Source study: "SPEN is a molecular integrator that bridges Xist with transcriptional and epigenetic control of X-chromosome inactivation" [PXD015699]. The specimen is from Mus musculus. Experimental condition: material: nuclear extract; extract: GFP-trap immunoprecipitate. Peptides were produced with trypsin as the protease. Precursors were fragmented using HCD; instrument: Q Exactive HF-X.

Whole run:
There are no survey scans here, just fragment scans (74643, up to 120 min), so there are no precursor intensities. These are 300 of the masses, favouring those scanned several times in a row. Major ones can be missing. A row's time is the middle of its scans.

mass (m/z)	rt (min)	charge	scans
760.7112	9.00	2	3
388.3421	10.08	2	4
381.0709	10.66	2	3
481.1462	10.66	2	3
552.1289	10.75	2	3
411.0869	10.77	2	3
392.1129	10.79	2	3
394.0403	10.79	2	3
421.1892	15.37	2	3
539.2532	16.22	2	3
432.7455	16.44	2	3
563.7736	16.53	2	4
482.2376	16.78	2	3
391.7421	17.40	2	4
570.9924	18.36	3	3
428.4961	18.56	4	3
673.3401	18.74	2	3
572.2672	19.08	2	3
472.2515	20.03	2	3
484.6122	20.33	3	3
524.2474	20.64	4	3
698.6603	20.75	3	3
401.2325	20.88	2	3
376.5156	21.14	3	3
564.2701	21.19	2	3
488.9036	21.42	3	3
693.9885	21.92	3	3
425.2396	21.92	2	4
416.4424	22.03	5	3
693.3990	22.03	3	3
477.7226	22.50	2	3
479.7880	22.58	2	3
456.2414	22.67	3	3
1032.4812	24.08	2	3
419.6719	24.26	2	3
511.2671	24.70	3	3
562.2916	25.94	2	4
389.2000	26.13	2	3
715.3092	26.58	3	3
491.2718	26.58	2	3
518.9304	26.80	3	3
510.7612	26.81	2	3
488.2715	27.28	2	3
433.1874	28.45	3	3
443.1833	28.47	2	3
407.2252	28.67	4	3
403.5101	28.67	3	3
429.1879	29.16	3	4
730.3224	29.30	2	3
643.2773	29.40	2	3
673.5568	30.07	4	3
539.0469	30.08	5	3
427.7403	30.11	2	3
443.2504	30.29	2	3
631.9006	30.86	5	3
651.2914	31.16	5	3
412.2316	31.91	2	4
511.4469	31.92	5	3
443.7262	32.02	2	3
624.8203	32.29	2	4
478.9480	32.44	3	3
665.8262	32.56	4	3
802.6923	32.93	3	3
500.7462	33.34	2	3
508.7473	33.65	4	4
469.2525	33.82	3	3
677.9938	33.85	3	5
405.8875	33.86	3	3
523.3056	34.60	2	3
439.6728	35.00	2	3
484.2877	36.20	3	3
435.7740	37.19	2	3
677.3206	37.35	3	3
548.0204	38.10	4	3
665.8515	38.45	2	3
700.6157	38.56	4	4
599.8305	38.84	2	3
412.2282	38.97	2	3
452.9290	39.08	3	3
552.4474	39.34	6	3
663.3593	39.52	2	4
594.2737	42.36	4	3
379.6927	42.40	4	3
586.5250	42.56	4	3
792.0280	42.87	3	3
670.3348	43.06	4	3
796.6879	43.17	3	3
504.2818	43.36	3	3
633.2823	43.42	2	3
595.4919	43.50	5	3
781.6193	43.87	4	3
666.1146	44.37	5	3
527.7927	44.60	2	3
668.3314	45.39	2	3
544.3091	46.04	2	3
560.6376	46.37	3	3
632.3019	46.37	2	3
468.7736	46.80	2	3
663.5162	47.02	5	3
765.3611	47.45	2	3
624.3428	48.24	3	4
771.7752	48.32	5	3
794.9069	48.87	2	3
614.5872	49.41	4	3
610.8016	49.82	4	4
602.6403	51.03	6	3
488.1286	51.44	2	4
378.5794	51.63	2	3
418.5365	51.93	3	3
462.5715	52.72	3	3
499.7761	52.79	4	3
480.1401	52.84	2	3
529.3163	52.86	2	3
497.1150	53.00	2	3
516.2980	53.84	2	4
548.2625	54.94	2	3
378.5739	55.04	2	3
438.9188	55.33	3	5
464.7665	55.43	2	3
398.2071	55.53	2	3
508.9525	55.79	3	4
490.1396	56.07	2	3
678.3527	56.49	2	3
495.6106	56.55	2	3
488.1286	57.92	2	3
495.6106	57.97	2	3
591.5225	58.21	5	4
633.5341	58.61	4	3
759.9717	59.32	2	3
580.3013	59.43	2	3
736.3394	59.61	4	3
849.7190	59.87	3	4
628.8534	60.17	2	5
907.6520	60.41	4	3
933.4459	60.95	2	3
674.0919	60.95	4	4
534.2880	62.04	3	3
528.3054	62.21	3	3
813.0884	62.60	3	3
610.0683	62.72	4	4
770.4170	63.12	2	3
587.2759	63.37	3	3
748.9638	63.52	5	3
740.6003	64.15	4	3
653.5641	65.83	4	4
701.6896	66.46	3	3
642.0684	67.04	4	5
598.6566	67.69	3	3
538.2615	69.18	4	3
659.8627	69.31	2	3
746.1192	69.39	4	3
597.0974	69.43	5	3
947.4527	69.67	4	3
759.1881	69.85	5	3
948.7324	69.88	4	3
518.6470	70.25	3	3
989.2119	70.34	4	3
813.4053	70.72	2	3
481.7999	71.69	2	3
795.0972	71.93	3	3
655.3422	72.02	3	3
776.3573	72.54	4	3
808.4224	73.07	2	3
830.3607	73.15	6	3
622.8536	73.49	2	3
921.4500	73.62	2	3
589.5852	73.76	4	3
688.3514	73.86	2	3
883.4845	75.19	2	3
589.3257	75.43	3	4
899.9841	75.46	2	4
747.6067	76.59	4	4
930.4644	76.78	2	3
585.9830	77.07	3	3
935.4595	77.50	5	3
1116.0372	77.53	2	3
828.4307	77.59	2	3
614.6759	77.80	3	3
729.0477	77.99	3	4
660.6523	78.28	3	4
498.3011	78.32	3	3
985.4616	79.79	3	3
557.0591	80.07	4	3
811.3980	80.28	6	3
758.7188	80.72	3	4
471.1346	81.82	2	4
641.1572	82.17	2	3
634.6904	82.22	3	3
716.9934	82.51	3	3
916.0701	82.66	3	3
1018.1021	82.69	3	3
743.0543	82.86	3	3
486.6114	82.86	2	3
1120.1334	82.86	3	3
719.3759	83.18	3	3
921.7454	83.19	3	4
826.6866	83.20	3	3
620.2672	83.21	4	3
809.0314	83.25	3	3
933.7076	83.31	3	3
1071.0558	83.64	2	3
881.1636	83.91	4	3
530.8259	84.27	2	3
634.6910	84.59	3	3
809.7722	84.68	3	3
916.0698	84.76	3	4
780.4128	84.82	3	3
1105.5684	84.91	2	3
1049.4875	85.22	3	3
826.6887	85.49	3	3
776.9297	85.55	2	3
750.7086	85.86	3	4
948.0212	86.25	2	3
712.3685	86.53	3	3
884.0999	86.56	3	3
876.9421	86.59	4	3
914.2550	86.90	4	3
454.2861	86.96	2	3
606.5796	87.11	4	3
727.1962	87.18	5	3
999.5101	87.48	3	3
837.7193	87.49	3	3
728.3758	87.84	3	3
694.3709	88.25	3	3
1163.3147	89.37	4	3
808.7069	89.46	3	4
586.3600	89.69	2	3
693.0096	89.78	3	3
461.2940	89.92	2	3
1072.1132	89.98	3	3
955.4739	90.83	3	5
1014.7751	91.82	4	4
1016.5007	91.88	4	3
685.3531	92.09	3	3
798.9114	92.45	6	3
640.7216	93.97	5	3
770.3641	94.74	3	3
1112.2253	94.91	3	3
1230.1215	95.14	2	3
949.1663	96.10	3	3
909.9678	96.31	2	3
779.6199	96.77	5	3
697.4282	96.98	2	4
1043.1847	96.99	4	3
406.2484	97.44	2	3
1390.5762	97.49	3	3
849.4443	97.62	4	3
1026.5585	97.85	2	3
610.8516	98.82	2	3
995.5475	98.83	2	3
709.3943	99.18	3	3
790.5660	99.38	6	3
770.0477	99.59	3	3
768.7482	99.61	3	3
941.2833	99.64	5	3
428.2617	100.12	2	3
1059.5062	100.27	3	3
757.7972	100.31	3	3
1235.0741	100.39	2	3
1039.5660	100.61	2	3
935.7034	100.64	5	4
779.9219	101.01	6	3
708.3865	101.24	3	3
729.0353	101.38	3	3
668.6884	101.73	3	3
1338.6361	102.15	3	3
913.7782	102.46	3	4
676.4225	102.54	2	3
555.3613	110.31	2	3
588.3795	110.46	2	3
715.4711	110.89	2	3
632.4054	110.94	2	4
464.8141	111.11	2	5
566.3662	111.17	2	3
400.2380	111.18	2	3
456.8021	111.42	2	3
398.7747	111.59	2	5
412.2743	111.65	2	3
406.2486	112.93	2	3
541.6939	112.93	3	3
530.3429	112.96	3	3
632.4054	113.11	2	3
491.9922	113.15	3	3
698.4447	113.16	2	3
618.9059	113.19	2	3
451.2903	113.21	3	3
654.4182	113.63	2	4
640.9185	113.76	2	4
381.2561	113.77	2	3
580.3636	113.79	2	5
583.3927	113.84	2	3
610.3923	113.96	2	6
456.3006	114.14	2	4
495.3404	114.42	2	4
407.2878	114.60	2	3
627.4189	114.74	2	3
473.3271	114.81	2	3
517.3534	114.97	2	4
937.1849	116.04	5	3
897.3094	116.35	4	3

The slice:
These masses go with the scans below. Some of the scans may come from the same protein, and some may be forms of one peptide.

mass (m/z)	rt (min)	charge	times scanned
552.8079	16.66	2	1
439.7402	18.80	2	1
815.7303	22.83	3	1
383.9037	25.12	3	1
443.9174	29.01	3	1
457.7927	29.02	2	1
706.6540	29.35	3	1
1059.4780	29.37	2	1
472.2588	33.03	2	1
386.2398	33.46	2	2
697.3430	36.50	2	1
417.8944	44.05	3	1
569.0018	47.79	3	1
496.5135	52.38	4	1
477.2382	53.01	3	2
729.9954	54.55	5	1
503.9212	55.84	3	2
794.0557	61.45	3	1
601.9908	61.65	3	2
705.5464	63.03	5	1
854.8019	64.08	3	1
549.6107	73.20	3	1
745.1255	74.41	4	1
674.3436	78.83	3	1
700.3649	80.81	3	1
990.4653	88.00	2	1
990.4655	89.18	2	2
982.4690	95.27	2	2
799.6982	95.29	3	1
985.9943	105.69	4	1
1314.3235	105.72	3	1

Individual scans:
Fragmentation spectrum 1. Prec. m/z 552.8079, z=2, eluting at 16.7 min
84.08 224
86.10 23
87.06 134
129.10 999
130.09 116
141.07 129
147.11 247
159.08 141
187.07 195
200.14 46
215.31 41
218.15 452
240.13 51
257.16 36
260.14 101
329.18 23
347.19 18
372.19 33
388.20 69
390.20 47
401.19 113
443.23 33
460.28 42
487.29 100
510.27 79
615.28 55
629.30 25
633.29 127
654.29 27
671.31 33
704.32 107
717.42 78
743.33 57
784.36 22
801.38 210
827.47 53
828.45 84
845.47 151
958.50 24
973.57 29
What each peak is:
y1: 147.11
y2: 218.15
y3: 347.19
y4: 460.28
y6: 717.42
y7: 845.47
y8: 973.57
y8^2: 487.29
b2: 260.14
b3: 388.20
b8: 958.50
y1-18: 129.10
y1-17: 130.09
y2-18: 200.14
y3-18: 329.18
y7-18: 827.47
y7-17: 828.45
Imm-K-17: 84.08
Imm-L/I: 86.10
Sequence: MKQKELEAK
Match confidence: 0.99
Protein: Kinesin-like protein KIF22 (Kif22, Q3V300)

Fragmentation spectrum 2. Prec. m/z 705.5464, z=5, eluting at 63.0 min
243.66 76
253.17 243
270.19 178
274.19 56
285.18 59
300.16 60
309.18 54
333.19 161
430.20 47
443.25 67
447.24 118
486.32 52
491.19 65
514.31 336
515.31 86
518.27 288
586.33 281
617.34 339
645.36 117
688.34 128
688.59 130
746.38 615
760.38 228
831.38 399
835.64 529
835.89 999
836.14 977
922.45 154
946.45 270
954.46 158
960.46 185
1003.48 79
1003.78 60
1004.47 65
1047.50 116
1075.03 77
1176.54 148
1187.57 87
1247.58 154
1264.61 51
What each peak is:
y2: 333.19
y3: 447.24
y4: 518.27
y5: 617.34
y6: 746.38
y19^2: 1075.03
y26^3: 960.46
b2: 270.19
b4: 514.31
b5: 645.36
b6: 760.38
b8: 946.45
b9: 1047.50
b10: 1176.54
b11: 1247.58
b12^2: 688.34
y3-17: 430.20
b2-17: 253.17
a4: 486.32
int AID: 300.16
int PFMD: 491.19
Sequence: LRPFMDGETEAKELP[Oxidation]CVRAIDSCSLEVANWK
Match confidence: 0.90
Protein: Kinesin-like protein KIF22 (Kif22, Q3V300)

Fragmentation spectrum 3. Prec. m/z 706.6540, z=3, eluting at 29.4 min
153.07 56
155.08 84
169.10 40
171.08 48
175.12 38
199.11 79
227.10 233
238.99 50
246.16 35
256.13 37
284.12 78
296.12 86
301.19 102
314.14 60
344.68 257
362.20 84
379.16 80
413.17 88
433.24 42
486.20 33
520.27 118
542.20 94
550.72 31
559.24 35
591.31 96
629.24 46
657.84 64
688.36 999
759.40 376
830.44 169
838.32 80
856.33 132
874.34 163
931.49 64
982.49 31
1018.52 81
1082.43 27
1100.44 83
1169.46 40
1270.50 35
What each peak is:
y3: 362.20
y4: 433.24
y5: 520.27
y6: 591.31
y7: 688.36
y7^2: 344.68
y8: 759.40
y9: 830.44
y10: 931.49
y11: 1018.52
b2: 155.08
b3: 284.12
b4: 413.17
b6: 629.24
b9: 874.34
b11: 1100.44
b9-18: 856.33
b11-18: 1082.43
b12-18: 1169.46
b13-18: 1270.50
a3: 256.13
int AP: 169.10
int PE-28: 199.11
int PE: 227.10
int SPE-18: 296.12
int SPE: 314.14
Sequence: GPEEESTGSPESTAAPASASQK
Match confidence: 0.99
Protein: Kinesin-like protein KIF22 (Kif22, Q3V300)

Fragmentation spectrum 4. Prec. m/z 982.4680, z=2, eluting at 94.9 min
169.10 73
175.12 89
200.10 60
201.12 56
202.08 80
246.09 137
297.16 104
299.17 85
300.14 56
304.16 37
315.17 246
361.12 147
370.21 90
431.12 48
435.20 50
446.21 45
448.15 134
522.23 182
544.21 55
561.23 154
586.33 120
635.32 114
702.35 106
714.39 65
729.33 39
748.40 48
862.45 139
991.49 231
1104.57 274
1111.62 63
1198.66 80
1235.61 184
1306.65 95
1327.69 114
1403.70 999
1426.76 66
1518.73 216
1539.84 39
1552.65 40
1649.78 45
What each peak is:
y1: 175.12
y2: 304.16
y3: 435.20
y4: 522.23
y5: 635.32
y6: 748.40
y7: 862.45
y8: 991.49
y9: 1104.57
y10: 1235.61
y11: 1306.65
y12: 1403.70
y12^2: 702.35
y13: 1518.73
y14: 1649.78
b2: 201.12
b3: 315.17
b4: 446.21
b5: 561.23
b7: 729.33
b3-18: 297.16
b5-17: 544.21
int PA: 169.10
int SN: 202.08
int NM: 246.09
int PAM: 300.14
int NMD: 361.12
int SNMD: 448.15
Sequence: LSNMDPAMLENLLSMER
Match confidence: 0.99
Protein: Kinesin-like protein KIF22 (Kif22, Q3V300)

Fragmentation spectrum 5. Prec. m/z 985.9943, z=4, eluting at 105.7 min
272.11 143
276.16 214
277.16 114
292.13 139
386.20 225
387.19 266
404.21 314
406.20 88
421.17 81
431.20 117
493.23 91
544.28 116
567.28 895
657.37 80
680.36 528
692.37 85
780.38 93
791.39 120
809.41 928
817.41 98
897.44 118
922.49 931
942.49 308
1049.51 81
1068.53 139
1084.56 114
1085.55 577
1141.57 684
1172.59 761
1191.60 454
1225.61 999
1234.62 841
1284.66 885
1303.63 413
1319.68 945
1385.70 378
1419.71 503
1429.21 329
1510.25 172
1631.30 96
What each peak is:
y2: 276.16
y3: 404.21
y4: 567.28
y5: 680.36
y6: 809.41
y7: 922.49
y8: 1085.55
y9: 1172.59
y10: 1303.63
b4: 431.20
b5: 544.28
b6: 657.37
b12^2: 692.37
b17^2: 942.49
b20^2: 1141.57
b22^2: 1234.62
b24^2: 1319.68
b27^2: 1510.25
b29^2: 1631.30
y3-18: 386.20
y3-17: 387.19
y6-18: 791.39
y8-17: 1068.53
b22-18^2: 1225.61
b26-18^2: 1419.71
int YL: 277.16
int YQ: 292.13
int YLE: 406.20
int YQE: 421.17
int SYLE: 493.23
Sequence: ALMDLLQLAREESAEGRPWDVSVAMSYLEIYQEK
Match confidence: 0.90
Protein: Kinesin-like protein KIF22 (Kif22, Q3V300)

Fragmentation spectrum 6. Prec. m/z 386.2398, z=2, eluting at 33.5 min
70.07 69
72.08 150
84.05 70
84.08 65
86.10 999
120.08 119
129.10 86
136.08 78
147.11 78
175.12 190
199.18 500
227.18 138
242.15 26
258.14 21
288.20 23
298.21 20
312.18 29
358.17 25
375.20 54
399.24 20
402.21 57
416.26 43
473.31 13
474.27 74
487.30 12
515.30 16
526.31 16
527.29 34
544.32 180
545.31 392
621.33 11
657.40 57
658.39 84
What each peak is:
y1: 175.12
y3: 375.20
y4: 474.27
y5: 545.31
y6: 658.39
b2: 227.18
b3: 298.21
y3-17: 358.17
y5-18: 527.29
a2: 199.18
int AVA: 242.15
Imm-V: 72.08
Imm-E-18: 84.05
Imm-L/I: 86.10
Sequence: LLAVAER
Match confidence: 0.98
Protein: DNA repair protein RAD51 homolog 1 (Rad51, Q08297) (or a close relative)

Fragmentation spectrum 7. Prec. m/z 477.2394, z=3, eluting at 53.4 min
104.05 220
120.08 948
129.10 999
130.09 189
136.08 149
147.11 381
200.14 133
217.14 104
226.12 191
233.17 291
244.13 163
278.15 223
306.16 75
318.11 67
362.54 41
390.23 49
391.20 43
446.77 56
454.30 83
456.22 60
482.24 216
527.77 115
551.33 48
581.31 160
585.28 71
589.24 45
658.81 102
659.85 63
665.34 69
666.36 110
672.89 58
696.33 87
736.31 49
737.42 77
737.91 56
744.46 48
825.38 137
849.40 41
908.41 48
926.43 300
What each peak is:
y1: 147.11
y2: 278.15
y4: 482.24
y5: 581.31
y6: 696.33
y7: 825.38
y8: 926.43
y9^2: 527.77
y10^2: 585.28
y11^2: 658.81
b7: 849.40
y1-18: 129.10
y1-17: 130.09
y8-18: 908.41
b4-17^2: 244.13
a2: 233.17
int FDK: 391.20
Imm-M: 104.05
Imm-F: 120.08
Sequence: LFDKTEDVGFMK
Match confidence: 0.99
Protein: E3 ubiquitin-protein ligase TRIM8 (Trim8, Q99PJ2)

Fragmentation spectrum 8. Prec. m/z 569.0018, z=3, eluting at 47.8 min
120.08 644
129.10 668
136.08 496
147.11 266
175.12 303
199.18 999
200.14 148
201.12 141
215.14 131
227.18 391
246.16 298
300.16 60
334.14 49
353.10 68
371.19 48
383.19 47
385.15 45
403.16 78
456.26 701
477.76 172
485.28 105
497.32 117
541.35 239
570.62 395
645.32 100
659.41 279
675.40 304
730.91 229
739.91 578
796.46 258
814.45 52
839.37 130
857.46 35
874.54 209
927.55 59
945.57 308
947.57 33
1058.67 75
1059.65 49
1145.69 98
What each peak is:
y1: 147.11
y6: 659.41
y8: 874.54
y9: 945.57
y10: 1058.67
y11: 1145.69
y13^2: 675.40
y14^2: 739.91
y15^2: 796.46
b2: 227.18
y1-18: 129.10
y14-18^2: 730.91
a2: 199.18
int SL: 201.12
int LEG: 300.16
int EGF: 334.14
Imm-F: 120.08
Sequence: ILEGFSLASKPLSSKK
Match confidence: 0.99
Protein: G patch domain-containing protein 1 (Gpatch1, Q9DBM1)

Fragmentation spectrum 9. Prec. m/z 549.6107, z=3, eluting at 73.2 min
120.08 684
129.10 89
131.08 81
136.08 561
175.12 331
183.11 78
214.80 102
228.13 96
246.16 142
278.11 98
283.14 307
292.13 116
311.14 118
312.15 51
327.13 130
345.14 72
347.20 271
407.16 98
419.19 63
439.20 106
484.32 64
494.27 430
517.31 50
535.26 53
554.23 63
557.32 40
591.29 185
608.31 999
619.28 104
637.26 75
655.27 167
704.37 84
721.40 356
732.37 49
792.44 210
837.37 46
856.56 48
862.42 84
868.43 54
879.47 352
What each peak is:
y1: 175.12
y2: 246.16
y3: 347.20
y4: 494.27
y5: 608.31
y6: 721.40
y7: 792.44
y8: 879.47
b2: 311.14
b3: 439.20
b4: 554.23
b5: 655.27
y5-17: 591.29
y6-17: 704.37
b5-18: 637.26
b7-18: 837.37
a2: 283.14
int LN: 228.13
int YQ: 292.13
int QDT-18: 327.13
int QDT: 345.14
int YQD: 407.16
Imm-F: 120.08
Imm-Y: 136.08
Sequence: FYQDTISALNFTAR
Match confidence: 0.99
Protein: Kinesin-like protein KIF22 (Kif22, Q3V300)

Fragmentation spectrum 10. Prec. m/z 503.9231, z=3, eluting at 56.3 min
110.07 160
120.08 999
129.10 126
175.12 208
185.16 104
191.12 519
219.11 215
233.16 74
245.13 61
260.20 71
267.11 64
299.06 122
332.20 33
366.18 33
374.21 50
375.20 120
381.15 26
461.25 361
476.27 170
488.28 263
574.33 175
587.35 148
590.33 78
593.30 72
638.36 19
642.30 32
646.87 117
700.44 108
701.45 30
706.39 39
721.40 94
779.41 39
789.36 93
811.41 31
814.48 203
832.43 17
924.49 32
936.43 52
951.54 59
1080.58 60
What each peak is:
y1: 175.12
y3: 374.21
y4: 461.25
y5: 574.33
y6: 721.40
b7: 789.36
b8: 936.43
y7-18: 832.43
b6-18: 642.30
Imm-F: 120.08
Sequence: KEDSISEFLSQAR
Match confidence: 0.90
Protein: G patch domain-containing protein 1 (Gpatch1, Q9DBM1)
Another precursor seems to contribute: AFLVEHNLVLAER (3+), giving b2 219.11, b3 332.20, y3 375.20, y4 488.28, y5 587.35, y6 700.44, b7 811.41, y7 814.48, b8 924.49, y8 951.54, y9 1080.58

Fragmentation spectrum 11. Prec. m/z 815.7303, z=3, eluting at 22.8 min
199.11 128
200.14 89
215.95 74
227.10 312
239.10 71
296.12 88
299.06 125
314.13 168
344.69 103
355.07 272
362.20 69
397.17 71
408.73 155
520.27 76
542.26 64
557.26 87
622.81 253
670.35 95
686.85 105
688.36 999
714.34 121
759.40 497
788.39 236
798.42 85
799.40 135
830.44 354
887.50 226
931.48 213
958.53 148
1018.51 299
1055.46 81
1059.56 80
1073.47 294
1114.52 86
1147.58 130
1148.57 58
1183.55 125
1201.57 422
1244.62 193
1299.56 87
Relative to scan 3, this peptide measures about 327.23 Da heavier. The peaks in common include that scan's y3, y5, y7, y7^2, y8, y9, y10 and y11. Shifted by that mass: scan 3's b9 to 1201.57 (b12 here).
What each peak is:
y3: 362.20
y5: 520.27
y7: 688.36
y7^2: 344.69
y8: 759.40
y9: 830.44
y10: 931.48
y11: 1018.51
y13: 1244.62
y13^2: 622.81
b2: 200.14
b12: 1201.57
b14^2: 714.34
y7-18: 670.35
b12-18: 1183.55
int PE-28: 199.11
int PE: 227.10
int SPE-18: 296.12
int SPE: 314.13
int PASASQ: 542.26
int PESTAA: 557.26
Sequence: KAKGPEEESTGSPESTAAPASASQK
Match confidence: 0.90
Protein: Kinesin-like protein KIF22 (Kif22, Q3V300)

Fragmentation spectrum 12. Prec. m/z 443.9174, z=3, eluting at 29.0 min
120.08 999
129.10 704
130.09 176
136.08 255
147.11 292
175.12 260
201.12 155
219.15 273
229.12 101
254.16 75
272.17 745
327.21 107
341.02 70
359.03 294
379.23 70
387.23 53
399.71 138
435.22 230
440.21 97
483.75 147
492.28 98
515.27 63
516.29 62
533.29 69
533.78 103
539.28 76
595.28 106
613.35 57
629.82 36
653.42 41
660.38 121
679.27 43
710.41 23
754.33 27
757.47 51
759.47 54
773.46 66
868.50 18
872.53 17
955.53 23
What each peak is:
y1: 147.11
y6: 660.38
y7: 773.46
y7^2: 387.23
y8: 872.53
y1-18: 129.10
y1-17: 130.09
y2-17: 201.12
y9-18^2: 492.28
b4-18: 440.21
b5-18: 539.28
Sequence: QTVEVLDKAQAK
Match confidence: 0.90
Protein: E3 ubiquitin-protein ligase TRIM8 (Trim8, Q99PJ2)

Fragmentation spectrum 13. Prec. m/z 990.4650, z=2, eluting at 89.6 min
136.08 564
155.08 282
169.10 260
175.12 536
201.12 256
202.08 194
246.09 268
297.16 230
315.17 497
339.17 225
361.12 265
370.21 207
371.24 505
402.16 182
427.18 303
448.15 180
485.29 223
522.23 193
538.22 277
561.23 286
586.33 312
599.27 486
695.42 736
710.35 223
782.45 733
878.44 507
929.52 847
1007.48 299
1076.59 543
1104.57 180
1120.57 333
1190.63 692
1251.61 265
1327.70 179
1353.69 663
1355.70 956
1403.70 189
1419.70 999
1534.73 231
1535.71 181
Relative to scan 4, this peptide measures about 15.99 Da heavier. Recurring here: that scan's b2, b3, b5 and y1. Shifted by that mass: scan 4's y4 to 538.22, y7 to 878.44, y8 to 1007.48, y9 to 1120.57, y10 to 1251.61.
What each peak is:
y1: 175.12
y4: 538.22
y7: 878.44
y8: 1007.48
y9: 1120.57
y10: 1251.61
y12: 1419.70
y12^2: 710.35
y13: 1534.73
b2: 201.12
b3: 315.17
b5: 561.23
y12-64: 1355.70
b3-18: 297.16
int NMD: 361.12
int SNMD: 448.15
Sequence: LSNMDPAMLENLLSM[Oxidation]ER
Match confidence: 0.99
Protein: Kinesin-like protein KIF22 (Kif22, Q3V300)

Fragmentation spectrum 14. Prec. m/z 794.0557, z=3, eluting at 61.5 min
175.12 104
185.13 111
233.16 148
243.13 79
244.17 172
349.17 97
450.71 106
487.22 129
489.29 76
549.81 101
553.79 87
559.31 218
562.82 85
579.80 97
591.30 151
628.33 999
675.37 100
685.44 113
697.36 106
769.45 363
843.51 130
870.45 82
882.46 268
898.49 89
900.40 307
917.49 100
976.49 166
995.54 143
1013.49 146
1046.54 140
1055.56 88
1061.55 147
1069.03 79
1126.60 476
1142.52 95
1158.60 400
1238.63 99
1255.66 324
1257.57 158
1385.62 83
What each peak is:
y3: 349.17
y5: 591.30
y7: 882.46
y8: 995.54
y10: 1238.63
b2: 243.13
b7: 900.40
b7^2: 450.71
b8: 1013.49
b10: 1257.57
b11: 1385.62
y9-17^2: 553.79
Sequence: LEEREQDIEDQLYKLESDK
Match confidence: 0.99
Protein: E3 ubiquitin-protein ligase TRIM8 (Trim8, Q99PJ2)
Another precursor seems to contribute: FLEHKGPVFAPPYEPLPESVK (3+), giving y5 559.31, y7 769.45, y8 898.49, y9 1061.55, b10 1126.60, y10 1158.60, y11 1255.66

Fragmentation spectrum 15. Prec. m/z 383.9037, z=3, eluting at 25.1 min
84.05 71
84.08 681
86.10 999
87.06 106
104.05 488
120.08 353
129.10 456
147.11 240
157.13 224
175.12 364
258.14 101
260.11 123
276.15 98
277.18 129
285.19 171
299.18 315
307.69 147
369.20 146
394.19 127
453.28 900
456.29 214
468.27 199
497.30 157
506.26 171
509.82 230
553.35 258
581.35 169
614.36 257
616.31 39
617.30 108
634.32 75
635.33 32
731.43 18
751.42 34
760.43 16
What each peak is:
y1: 175.12
y4: 456.29
y5: 553.35
y5^2: 277.18
b6^2: 299.18
y8-17^2: 453.28
y9-17^2: 509.82
a2: 87.06
Imm-L/I: 86.10
Sequence: GGLGRRPPLAR
Match confidence: 0.50
Other contenders: something else [0.50]
Protein: Kinesin-like protein KIF22 (Kif22, Q3V300), if the peptide is right

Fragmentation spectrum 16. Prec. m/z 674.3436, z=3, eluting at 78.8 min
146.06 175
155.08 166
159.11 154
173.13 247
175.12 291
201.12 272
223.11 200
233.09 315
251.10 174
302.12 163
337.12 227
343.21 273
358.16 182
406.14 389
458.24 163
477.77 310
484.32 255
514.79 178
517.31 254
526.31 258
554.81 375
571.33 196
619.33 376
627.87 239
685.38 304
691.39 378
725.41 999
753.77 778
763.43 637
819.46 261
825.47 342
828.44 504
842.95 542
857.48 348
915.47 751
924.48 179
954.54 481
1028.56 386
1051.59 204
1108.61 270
What each peak is:
y1: 175.12
y3: 343.21
y6: 691.39
y8: 915.47
y8^2: 458.24
y9: 1028.56
y9^2: 514.79
y10^2: 571.33
y11^2: 627.87
y12^2: 685.38
y15^2: 842.95
y16^2: 924.48
b2: 337.12
b3-18: 406.14
a1: 146.06
int EDL: 358.16
Sequence: [Acetyl]-MYSVEDLLISHGYKPAR
Match confidence: 0.99
Protein: Junctional cadherin 5-associated protein (Jcad, Q5DTX6)

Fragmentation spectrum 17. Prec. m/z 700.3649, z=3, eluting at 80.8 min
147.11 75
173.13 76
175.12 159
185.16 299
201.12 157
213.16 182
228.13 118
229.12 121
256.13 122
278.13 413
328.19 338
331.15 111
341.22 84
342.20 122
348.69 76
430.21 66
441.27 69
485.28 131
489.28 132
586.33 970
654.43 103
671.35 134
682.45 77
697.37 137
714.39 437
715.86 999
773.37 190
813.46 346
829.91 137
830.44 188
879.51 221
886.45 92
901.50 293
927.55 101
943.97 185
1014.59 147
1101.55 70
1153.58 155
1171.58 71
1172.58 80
What each peak is:
y1: 175.12
y2: 278.13
y13^2: 715.86
y14^2: 773.37
y15^2: 829.91
y16^2: 886.45
y17^2: 943.97
b2: 213.16
b3: 328.19
b4: 441.27
a2: 185.16
int LD-28: 201.12
int LD: 229.12
int PAS: 256.13
int LDL: 342.20
Sequence: VLDLLDPASGDLVIREDCR
Match confidence: 0.90
Protein: Kinesin-like protein KIF22 (Kif22, Q3V300)

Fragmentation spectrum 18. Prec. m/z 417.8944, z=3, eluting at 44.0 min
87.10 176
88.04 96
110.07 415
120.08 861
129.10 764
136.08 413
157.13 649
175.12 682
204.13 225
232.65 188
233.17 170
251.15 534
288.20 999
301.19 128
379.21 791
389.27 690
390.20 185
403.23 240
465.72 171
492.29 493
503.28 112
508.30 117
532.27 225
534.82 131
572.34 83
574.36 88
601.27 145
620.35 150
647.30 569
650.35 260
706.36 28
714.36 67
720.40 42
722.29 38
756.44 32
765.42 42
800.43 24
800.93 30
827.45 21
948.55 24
What each peak is:
y1: 175.12
y2: 288.20
y3: 403.23
y4: 532.27
y5: 647.30
b2: 251.15
b3: 379.21
b4: 492.29
Imm-D: 88.04
Imm-H: 110.07
Sequence: LHQLLDEDLR
Match confidence: 0.99
Protein: E3 ubiquitin-protein ligase TRIM8 (Trim8, Q99PJ2)

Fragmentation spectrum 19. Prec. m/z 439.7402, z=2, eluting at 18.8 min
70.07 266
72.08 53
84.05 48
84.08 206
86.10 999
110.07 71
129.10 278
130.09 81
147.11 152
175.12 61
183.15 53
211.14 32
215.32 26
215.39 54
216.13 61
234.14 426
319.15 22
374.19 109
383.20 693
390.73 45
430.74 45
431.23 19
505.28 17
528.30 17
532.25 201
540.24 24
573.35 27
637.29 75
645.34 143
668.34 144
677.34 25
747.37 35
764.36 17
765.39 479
What each peak is:
y1: 147.11
y2: 234.14
y4: 505.28
y5: 668.34
y6: 765.39
y6^2: 383.20
b2: 211.14
b5: 645.34
y1-18: 129.10
y1-17: 130.09
y2-18: 216.13
y6-18: 747.37
y6-18^2: 374.19
a2: 183.15
precursor-18^2: 430.74
precursor-17^2: 431.23
int PYRD: 532.25
Imm-P: 70.07
Imm-K-17: 84.08
Imm-L/I: 86.10
Sequence: IPYRDSK
Match confidence: 0.99
Protein: Kinesin-like protein KIF22 (Kif22, Q3V300) (or a close relative)

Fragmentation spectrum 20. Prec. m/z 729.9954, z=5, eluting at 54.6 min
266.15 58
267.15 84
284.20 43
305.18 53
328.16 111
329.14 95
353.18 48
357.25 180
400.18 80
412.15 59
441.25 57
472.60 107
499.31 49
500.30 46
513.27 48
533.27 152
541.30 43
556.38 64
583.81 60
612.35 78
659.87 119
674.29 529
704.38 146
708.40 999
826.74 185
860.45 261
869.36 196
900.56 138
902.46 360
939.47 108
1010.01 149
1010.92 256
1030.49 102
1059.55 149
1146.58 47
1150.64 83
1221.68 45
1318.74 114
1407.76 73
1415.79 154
What each peak is:
y3: 357.25
y5: 556.38
y9: 900.56
y11: 1150.64
y12: 1221.68
y13: 1318.74
y13^2: 659.87
y14: 1415.79
y14^2: 708.40
y14^3: 472.60
b3: 284.20
int PPA: 266.15
int AQE: 329.14
int PPAS: 353.18
int AQEA: 400.18
Sequence: VLAQEAPDPREKENTPTILQPPASYSGTVAKPLK
Match confidence: 0.90
Protein: Kinesin-like protein KIF22 (Kif22, Q3V300)
Another precursor seems to contribute: NVNLWDKNSQGGPAPREPNLPTPMTGK (4+), giving y3 305.18, b3 328.16, b4 441.25, y5 533.27

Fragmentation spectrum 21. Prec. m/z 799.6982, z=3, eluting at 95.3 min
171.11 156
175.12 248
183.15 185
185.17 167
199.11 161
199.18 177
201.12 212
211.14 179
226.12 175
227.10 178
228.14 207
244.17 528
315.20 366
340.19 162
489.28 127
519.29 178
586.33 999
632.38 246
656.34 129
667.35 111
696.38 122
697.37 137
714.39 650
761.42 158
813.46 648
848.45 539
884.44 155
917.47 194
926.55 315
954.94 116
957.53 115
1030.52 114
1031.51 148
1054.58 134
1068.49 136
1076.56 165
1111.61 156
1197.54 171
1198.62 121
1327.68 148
What each peak is:
y2: 244.17
y3: 315.20
y7: 761.42
y8: 848.45
y10: 1076.56
Sequence: SALGPEDFMDEEDLSEFGIAPK
Match confidence: 0.90
Protein: G patch domain-containing protein 1 (Gpatch1, Q9DBM1)

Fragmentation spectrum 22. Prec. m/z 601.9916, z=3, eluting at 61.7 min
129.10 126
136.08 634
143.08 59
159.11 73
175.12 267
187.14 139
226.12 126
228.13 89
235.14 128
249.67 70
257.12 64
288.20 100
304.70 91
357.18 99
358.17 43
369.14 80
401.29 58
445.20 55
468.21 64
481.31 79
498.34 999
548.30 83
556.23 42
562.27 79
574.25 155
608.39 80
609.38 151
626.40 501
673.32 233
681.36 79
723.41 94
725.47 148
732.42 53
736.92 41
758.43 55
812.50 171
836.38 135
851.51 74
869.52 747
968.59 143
What each peak is:
y1: 175.12
y2: 288.20
y3: 401.29
y4: 498.34
y4^2: 249.67
y5: 626.40
y6: 725.47
y7: 812.50
y8: 869.52
y9: 968.59
b4: 445.20
b5: 574.25
b6: 673.32
b7: 836.38
y4-17: 481.31
y5-17: 609.38
y8-18: 851.51
b5-18: 556.23
int QP: 226.12
int VQ: 228.13
int QQ: 257.12
int QEV: 357.18
int TQQ: 358.17
Imm-Y: 136.08
Sequence: STQQEVYVGSVQPILR
Match confidence: 0.99
Protein: Kinesin-like protein KIF22 (Kif22, Q3V300)

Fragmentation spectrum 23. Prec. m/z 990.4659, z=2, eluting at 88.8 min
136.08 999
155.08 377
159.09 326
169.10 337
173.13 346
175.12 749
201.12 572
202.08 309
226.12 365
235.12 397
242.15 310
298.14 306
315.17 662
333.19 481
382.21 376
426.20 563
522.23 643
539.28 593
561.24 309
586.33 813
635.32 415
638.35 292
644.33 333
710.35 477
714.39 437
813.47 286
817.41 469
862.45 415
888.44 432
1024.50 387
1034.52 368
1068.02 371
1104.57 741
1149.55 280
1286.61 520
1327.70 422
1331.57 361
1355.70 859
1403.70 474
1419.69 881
The same precursor as scan 13. A modification may sit on another residue here, which would move the fragments between the two sites. Recurring here: scan 13's b2, b3, b5, y1, y12 and y12^2.
What each peak is:
y1: 175.12
y4: 522.23
y5: 635.32
y7: 862.45
y9: 1104.57
y12: 1419.69
y12^2: 710.35
b2: 201.12
b3: 315.17
b5: 561.24
y12-64: 1355.70
b3-17: 298.14
a2: 173.13
Sequence: LSNMDPAM[Oxidation]LENLLSMER
Match confidence: 0.99
Protein: Kinesin-like protein KIF22 (Kif22, Q3V300)

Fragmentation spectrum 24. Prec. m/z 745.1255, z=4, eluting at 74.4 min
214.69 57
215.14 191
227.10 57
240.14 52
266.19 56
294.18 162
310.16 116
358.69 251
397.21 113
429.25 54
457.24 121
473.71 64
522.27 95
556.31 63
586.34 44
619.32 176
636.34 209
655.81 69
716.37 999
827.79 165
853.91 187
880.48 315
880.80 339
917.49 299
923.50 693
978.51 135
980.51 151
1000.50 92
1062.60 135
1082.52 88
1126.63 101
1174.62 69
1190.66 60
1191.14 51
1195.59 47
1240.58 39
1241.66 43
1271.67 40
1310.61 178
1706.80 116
What each peak is:
y4: 522.27
y5: 619.32
y5^2: 310.16
y6: 716.37
y6^2: 358.69
y8: 978.51
y10: 1174.62
y11: 1271.67
y11^2: 636.34
b11: 1195.59
b12: 1310.61
b12^2: 655.81
b16: 1706.80
b16^2: 853.91
b19^2: 1000.50
int EP: 227.10
int PPV: 294.18
int PGLE: 397.21
int PPVY: 457.24
int PPVYV: 556.31
Sequence: SKDPSHELGMLDPGLEPPVYVPPPSYR
Match confidence: 0.90
Protein: Junctional cadherin 5-associated protein (Jcad, Q5DTX6)

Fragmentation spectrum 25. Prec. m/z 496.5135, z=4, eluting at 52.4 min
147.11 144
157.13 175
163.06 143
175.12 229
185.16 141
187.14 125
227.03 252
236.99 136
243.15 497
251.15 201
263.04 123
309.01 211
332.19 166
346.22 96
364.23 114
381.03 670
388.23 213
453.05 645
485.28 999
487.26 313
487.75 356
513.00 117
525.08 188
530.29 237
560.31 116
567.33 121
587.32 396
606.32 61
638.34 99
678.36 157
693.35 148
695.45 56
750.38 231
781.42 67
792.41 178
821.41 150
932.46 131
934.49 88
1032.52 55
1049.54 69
What each peak is:
y1: 147.11
y4: 332.19
y6: 530.29
y7: 587.32
y8: 750.38
y9: 821.41
b2: 251.15
b3: 364.23
b6: 678.36
b10: 1049.54
b3-18: 346.22
b9-18: 932.46
Sequence: HLLEGQNASVLAYGPTGAGK
Match confidence: 0.99
Protein: Kinesin-like protein KIF22 (Kif22, Q3V300)

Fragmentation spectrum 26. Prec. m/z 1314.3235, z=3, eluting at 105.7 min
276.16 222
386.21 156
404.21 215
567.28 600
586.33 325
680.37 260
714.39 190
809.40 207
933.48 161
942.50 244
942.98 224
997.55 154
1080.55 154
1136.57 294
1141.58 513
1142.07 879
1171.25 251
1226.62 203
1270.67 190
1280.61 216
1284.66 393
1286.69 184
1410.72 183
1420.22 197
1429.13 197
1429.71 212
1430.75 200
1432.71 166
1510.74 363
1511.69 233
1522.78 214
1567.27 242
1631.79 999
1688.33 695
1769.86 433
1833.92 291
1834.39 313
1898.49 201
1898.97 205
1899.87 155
The same neutral mass as scan 5, at another charge and at about the same time. Shared peaks include that scan's b17^2, b20^2, y2, y3, y4, y5 and y6.
What each peak is:
y2: 276.16
y3: 404.21
y4: 567.28
y5: 680.37
y6: 809.40
b17^2: 942.50
b20^2: 1141.58
y3-18: 386.21
b17-18^2: 933.48
b26-17^2: 1420.22
b20^2 13C: 1142.07
Sequence: ALMDLLQLAREESAEGRPWDVSVAMSYLEIYQEK
Match confidence: 0.60
Other contenders: something else [0.40]
Protein: Kinesin-like protein KIF22 (Kif22, Q3V300), if the peptide is right

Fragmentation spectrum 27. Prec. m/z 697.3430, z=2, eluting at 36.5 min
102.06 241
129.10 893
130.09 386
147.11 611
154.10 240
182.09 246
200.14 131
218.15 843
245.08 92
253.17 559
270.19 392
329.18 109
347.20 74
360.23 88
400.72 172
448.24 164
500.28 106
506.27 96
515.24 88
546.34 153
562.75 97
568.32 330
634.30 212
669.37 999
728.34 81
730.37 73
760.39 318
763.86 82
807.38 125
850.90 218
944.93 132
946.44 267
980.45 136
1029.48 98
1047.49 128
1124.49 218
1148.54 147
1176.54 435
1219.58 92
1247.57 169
Against scan 2, this peptide measures about 2130.02 Da lighter. Shared peaks include scan 2's b2, b6, b8, b9, b10 and b11.
What each peak is:
y1: 147.11
y2: 218.15
y3: 347.20
y4: 448.24
y6: 634.30
y10: 1124.49
y10^2: 562.75
b2: 270.19
b6: 760.39
b8: 946.44
b9: 1047.49
b10: 1176.54
b11: 1247.57
y1-18: 129.10
y1-17: 130.09
y2-18: 200.14
y3-18: 329.18
b2-17: 253.17
b9-18: 1029.48
b9-18^2: 515.24
a10: 1148.54
a11: 1219.58
Imm-E: 102.06
Sequence: LRPFMDGETEAK
Match confidence: 0.99
Protein: Kinesin-like protein KIF22 (Kif22, Q3V300)

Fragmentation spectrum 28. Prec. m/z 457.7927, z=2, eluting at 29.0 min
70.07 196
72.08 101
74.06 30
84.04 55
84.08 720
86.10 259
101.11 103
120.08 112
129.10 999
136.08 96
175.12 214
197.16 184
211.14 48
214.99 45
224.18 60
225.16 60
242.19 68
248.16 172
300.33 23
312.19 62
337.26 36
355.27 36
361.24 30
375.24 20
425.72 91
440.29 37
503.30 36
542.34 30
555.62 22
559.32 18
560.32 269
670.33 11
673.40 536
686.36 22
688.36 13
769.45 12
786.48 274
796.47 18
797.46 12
What each peak is:
y1: 175.12
y4: 503.30
y5: 560.32
y6: 673.40
y7: 786.48
b2: 242.19
b3: 355.27
y7-17: 769.45
b2-18: 224.18
b2-17: 225.16
b3-18: 337.26
a1: 101.11
Imm-Q-17: 84.04
Imm-K-17: 84.08
Imm-L/I: 86.10
Sequence: KLLGSLQR
Match confidence: 0.99
Protein: E3 ubiquitin-protein ligase TRIM8 (Trim8, Q99PJ2)

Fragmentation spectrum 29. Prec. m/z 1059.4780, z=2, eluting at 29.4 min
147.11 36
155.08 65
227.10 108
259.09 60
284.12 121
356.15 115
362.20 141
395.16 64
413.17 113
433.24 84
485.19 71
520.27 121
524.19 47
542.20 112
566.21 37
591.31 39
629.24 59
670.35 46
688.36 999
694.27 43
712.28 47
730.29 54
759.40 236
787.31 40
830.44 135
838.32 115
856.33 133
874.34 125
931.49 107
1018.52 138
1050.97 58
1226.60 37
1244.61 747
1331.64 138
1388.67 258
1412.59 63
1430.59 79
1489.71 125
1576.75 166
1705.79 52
Same neutral mass as scan 3, in a different charge state and at about the same time. Shared peaks include scan 3's y4, y5, y6, y7, y8, y9, y10 and y11.
What each peak is:
y1: 147.11
y3: 362.20
y4: 433.24
y5: 520.27
y6: 591.31
y7: 688.36
y8: 759.40
y9: 830.44
y10: 931.49
y11: 1018.52
y13: 1244.61
y14: 1331.64
y15: 1388.67
y16: 1489.71
y17: 1576.75
y18: 1705.79
b2: 155.08
b3: 284.12
b4: 413.17
b6: 629.24
b7: 730.29
b8: 787.31
b9: 874.34
b15: 1430.59
y7-18: 670.35
y13-18: 1226.60
b4-18: 395.16
b7-18: 712.28
b9-18: 856.33
b15-18: 1412.59
precursor-17^2: 1050.97
int PE: 227.10
int EE: 259.09
int PEE: 356.15
int PEEE: 485.19
Sequence: GPEEESTGSPESTAAPASASQK
Match confidence: 0.99
Protein: Kinesin-like protein KIF22 (Kif22, Q3V300)

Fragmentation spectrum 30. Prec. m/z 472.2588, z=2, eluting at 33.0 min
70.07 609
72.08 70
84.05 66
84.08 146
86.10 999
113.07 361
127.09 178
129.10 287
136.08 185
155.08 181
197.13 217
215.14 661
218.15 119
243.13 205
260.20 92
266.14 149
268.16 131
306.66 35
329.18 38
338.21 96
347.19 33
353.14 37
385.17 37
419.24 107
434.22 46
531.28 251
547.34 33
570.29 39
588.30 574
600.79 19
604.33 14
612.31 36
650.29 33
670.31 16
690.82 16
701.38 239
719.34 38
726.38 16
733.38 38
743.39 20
What each peak is:
y2: 218.15
y3: 347.19
y4: 434.22
y5: 531.28
y5^2: 266.14
y6: 588.30
y7: 701.38
b2: 243.13
y1-18: 129.10
y3-18: 329.18
y6-18: 570.29
b3-18: 338.21
a2: 215.14
int GP-28: 127.09
int GP: 155.08
int PSEA: 385.17
Imm-P: 70.07
Imm-E-18: 84.05
Imm-K-17: 84.08
Imm-L/I: 86.10
Sequence: ELLGPSEAK
Match confidence: 0.99
Protein: Kinesin-like protein KIF22 (Kif22, Q3V300)

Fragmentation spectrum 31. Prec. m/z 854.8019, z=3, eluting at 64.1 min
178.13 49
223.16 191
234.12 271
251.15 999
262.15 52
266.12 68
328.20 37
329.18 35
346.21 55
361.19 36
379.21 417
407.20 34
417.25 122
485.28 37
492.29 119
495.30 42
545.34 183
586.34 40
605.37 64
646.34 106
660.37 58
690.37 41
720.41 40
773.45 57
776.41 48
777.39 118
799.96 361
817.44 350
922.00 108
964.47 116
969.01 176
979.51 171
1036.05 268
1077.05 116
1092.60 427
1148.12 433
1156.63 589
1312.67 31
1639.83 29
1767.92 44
Against scan 18, this peptide measures about 1310.72 Da heavier. The peaks in common include scan 18's b2, b3 and b4.
What each peak is:
y3: 346.21
y4: 417.25
y5: 545.34
y6: 660.37
y7: 773.45
y14^2: 799.96
y16^2: 922.00
y17^2: 979.51
y18^2: 1036.05
y19^2: 1092.60
y20^2: 1156.63
b2: 251.15
b3: 379.21
b4: 492.29
b5: 605.37
b6: 720.41
b8: 964.47
y3-18: 328.20
y3-17: 329.18
y20-17^2: 1148.12
b3-18: 361.19
a2: 223.16
int HQ: 266.12
int RQTV: 485.28
Sequence: LHQLLDEDLRQTVEVLDKAQAK
Match confidence: 0.99
Protein: E3 ubiquitin-protein ligase TRIM8 (Trim8, Q99PJ2)

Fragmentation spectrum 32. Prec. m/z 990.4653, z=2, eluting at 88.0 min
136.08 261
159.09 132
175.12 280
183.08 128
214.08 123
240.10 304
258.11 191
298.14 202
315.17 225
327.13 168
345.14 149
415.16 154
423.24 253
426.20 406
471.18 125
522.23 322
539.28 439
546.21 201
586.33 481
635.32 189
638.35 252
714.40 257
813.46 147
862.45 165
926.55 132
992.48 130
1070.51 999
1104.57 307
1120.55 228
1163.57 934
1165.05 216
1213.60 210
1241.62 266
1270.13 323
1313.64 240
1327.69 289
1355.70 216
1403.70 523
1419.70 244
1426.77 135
The same precursor as scan 23. A modification may sit on another residue here, which would move the fragments between the two sites. The peaks in common include that scan's b3, y1, y4, y5, y7 and y9.
What each peak is:
y1: 175.12
y4: 522.23
y5: 635.32
y7: 862.45
y9: 1104.57
y12: 1403.70
b3: 315.17
b3-17: 298.14
Sequence: LSNM[Oxidation]DPAMLENLLSMER
Match confidence: 0.50
Other contenders: LSNMDPAM[Oxidation]LENLLSMER [0.40]
The peaks do not settle the modification site.
Protein: Kinesin-like protein KIF22 (Kif22, Q3V300)

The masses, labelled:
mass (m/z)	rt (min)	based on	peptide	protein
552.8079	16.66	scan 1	MKQKELEAK	Kif22
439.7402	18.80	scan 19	IPYRDSK	Kif22 (or a close relative)
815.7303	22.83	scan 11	KAKGPEEESTGSPESTAAPASASQK	Kif22
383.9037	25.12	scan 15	GGLGRRPPLAR (only a guess)	Kif22, if the peptide is right
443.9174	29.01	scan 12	QTVEVLDKAQAK	Trim8
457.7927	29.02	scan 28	KLLGSLQR	Trim8
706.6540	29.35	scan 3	GPEEESTGSPESTAAPASASQK	Kif22
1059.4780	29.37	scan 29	GPEEESTGSPESTAAPASASQK	Kif22
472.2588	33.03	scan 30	ELLGPSEAK	Kif22
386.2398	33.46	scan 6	LLAVAER	Rad51 (or a close relative)
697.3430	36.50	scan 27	LRPFMDGETEAK	Kif22
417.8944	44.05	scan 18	LHQLLDEDLR	Trim8
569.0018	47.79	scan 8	ILEGFSLASKPLSSKK	Gpatch1
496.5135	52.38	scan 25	HLLEGQNASVLAYGPTGAGK	Kif22
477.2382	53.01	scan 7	LFDKTEDVGFMK	Trim8
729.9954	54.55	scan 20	VLAQEAPDPREKENTPTILQPPASYSGTVAKPLK	Kif22
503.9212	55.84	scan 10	KEDSISEFLSQAR	Gpatch1
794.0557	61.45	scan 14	LEEREQDIEDQLYKLESDK	Trim8
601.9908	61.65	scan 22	STQQEVYVGSVQPILR	Kif22
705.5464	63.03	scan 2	LRPFMDGETEAKELP[Oxidation]CVRAIDSCSLEVANWK	Kif22
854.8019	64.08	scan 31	LHQLLDEDLRQTVEVLDKAQAK	Trim8
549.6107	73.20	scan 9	FYQDTISALNFTAR	Kif22
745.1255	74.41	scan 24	SKDPSHELGMLDPGLEPPVYVPPPSYR	Jcad
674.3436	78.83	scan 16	[Acetyl]-MYSVEDLLISHGYKPAR	Jcad
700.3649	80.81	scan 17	VLDLLDPASGDLVIREDCR	Kif22
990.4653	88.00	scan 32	LSNM[Oxidation]DPAMLENLLSMER (site uncertain)	Kif22
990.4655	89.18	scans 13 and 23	LSNMDPAMLENLLSM[Oxidation]ER	Kif22
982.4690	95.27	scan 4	LSNMDPAMLENLLSMER	Kif22
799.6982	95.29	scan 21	SALGPEDFMDEEDLSEFGIAPK	Gpatch1
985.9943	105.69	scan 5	ALMDLLQLAREESAEGRPWDVSVAMSYLEIYQEK	Kif22
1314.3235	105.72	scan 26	ALMDLLQLAREESAEGRPWDVSVAMSYLEIYQEK (uncertain)	Kif22, if the peptide is right

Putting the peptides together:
- Scans 1, 2, 3, 4, 5, 9, 11, 13, 17, 19, 20, 22, 23, 25, 27, 29, 30 and 32: 14 peptides of Kinesin-like protein KIF22 (Kif22, Q3V300). These scans cover residues 45-75, 93-128, 145-197, 313-319, 346-359, 387-420, 427-443 and 482-524 of its 660 residues. 1 of the peptides could also come from a close relative. Scans 15 and 26 may belong here too.
- Scans 7, 12, 14, 18, 28 and 31: 6 peptides of E3 ubiquitin-protein ligase TRIM8 (Trim8, Q99PJ2). These scans cover residues 200-218, 239-260 and 281-300 of its 551 residues.
- Scans 8, 10 and 21: 3 peptides of G patch domain-containing protein 1 (Gpatch1, Q9DBM1). These scans cover residues 87-108, 346-361 and 692-704 of its 930 residues.
- Scans 16 and 24: 2 peptides of Junctional cadherin 5-associated protein (Jcad, Q5DTX6). These scans cover residues 1-17 and 324-350 of its 1320 residues.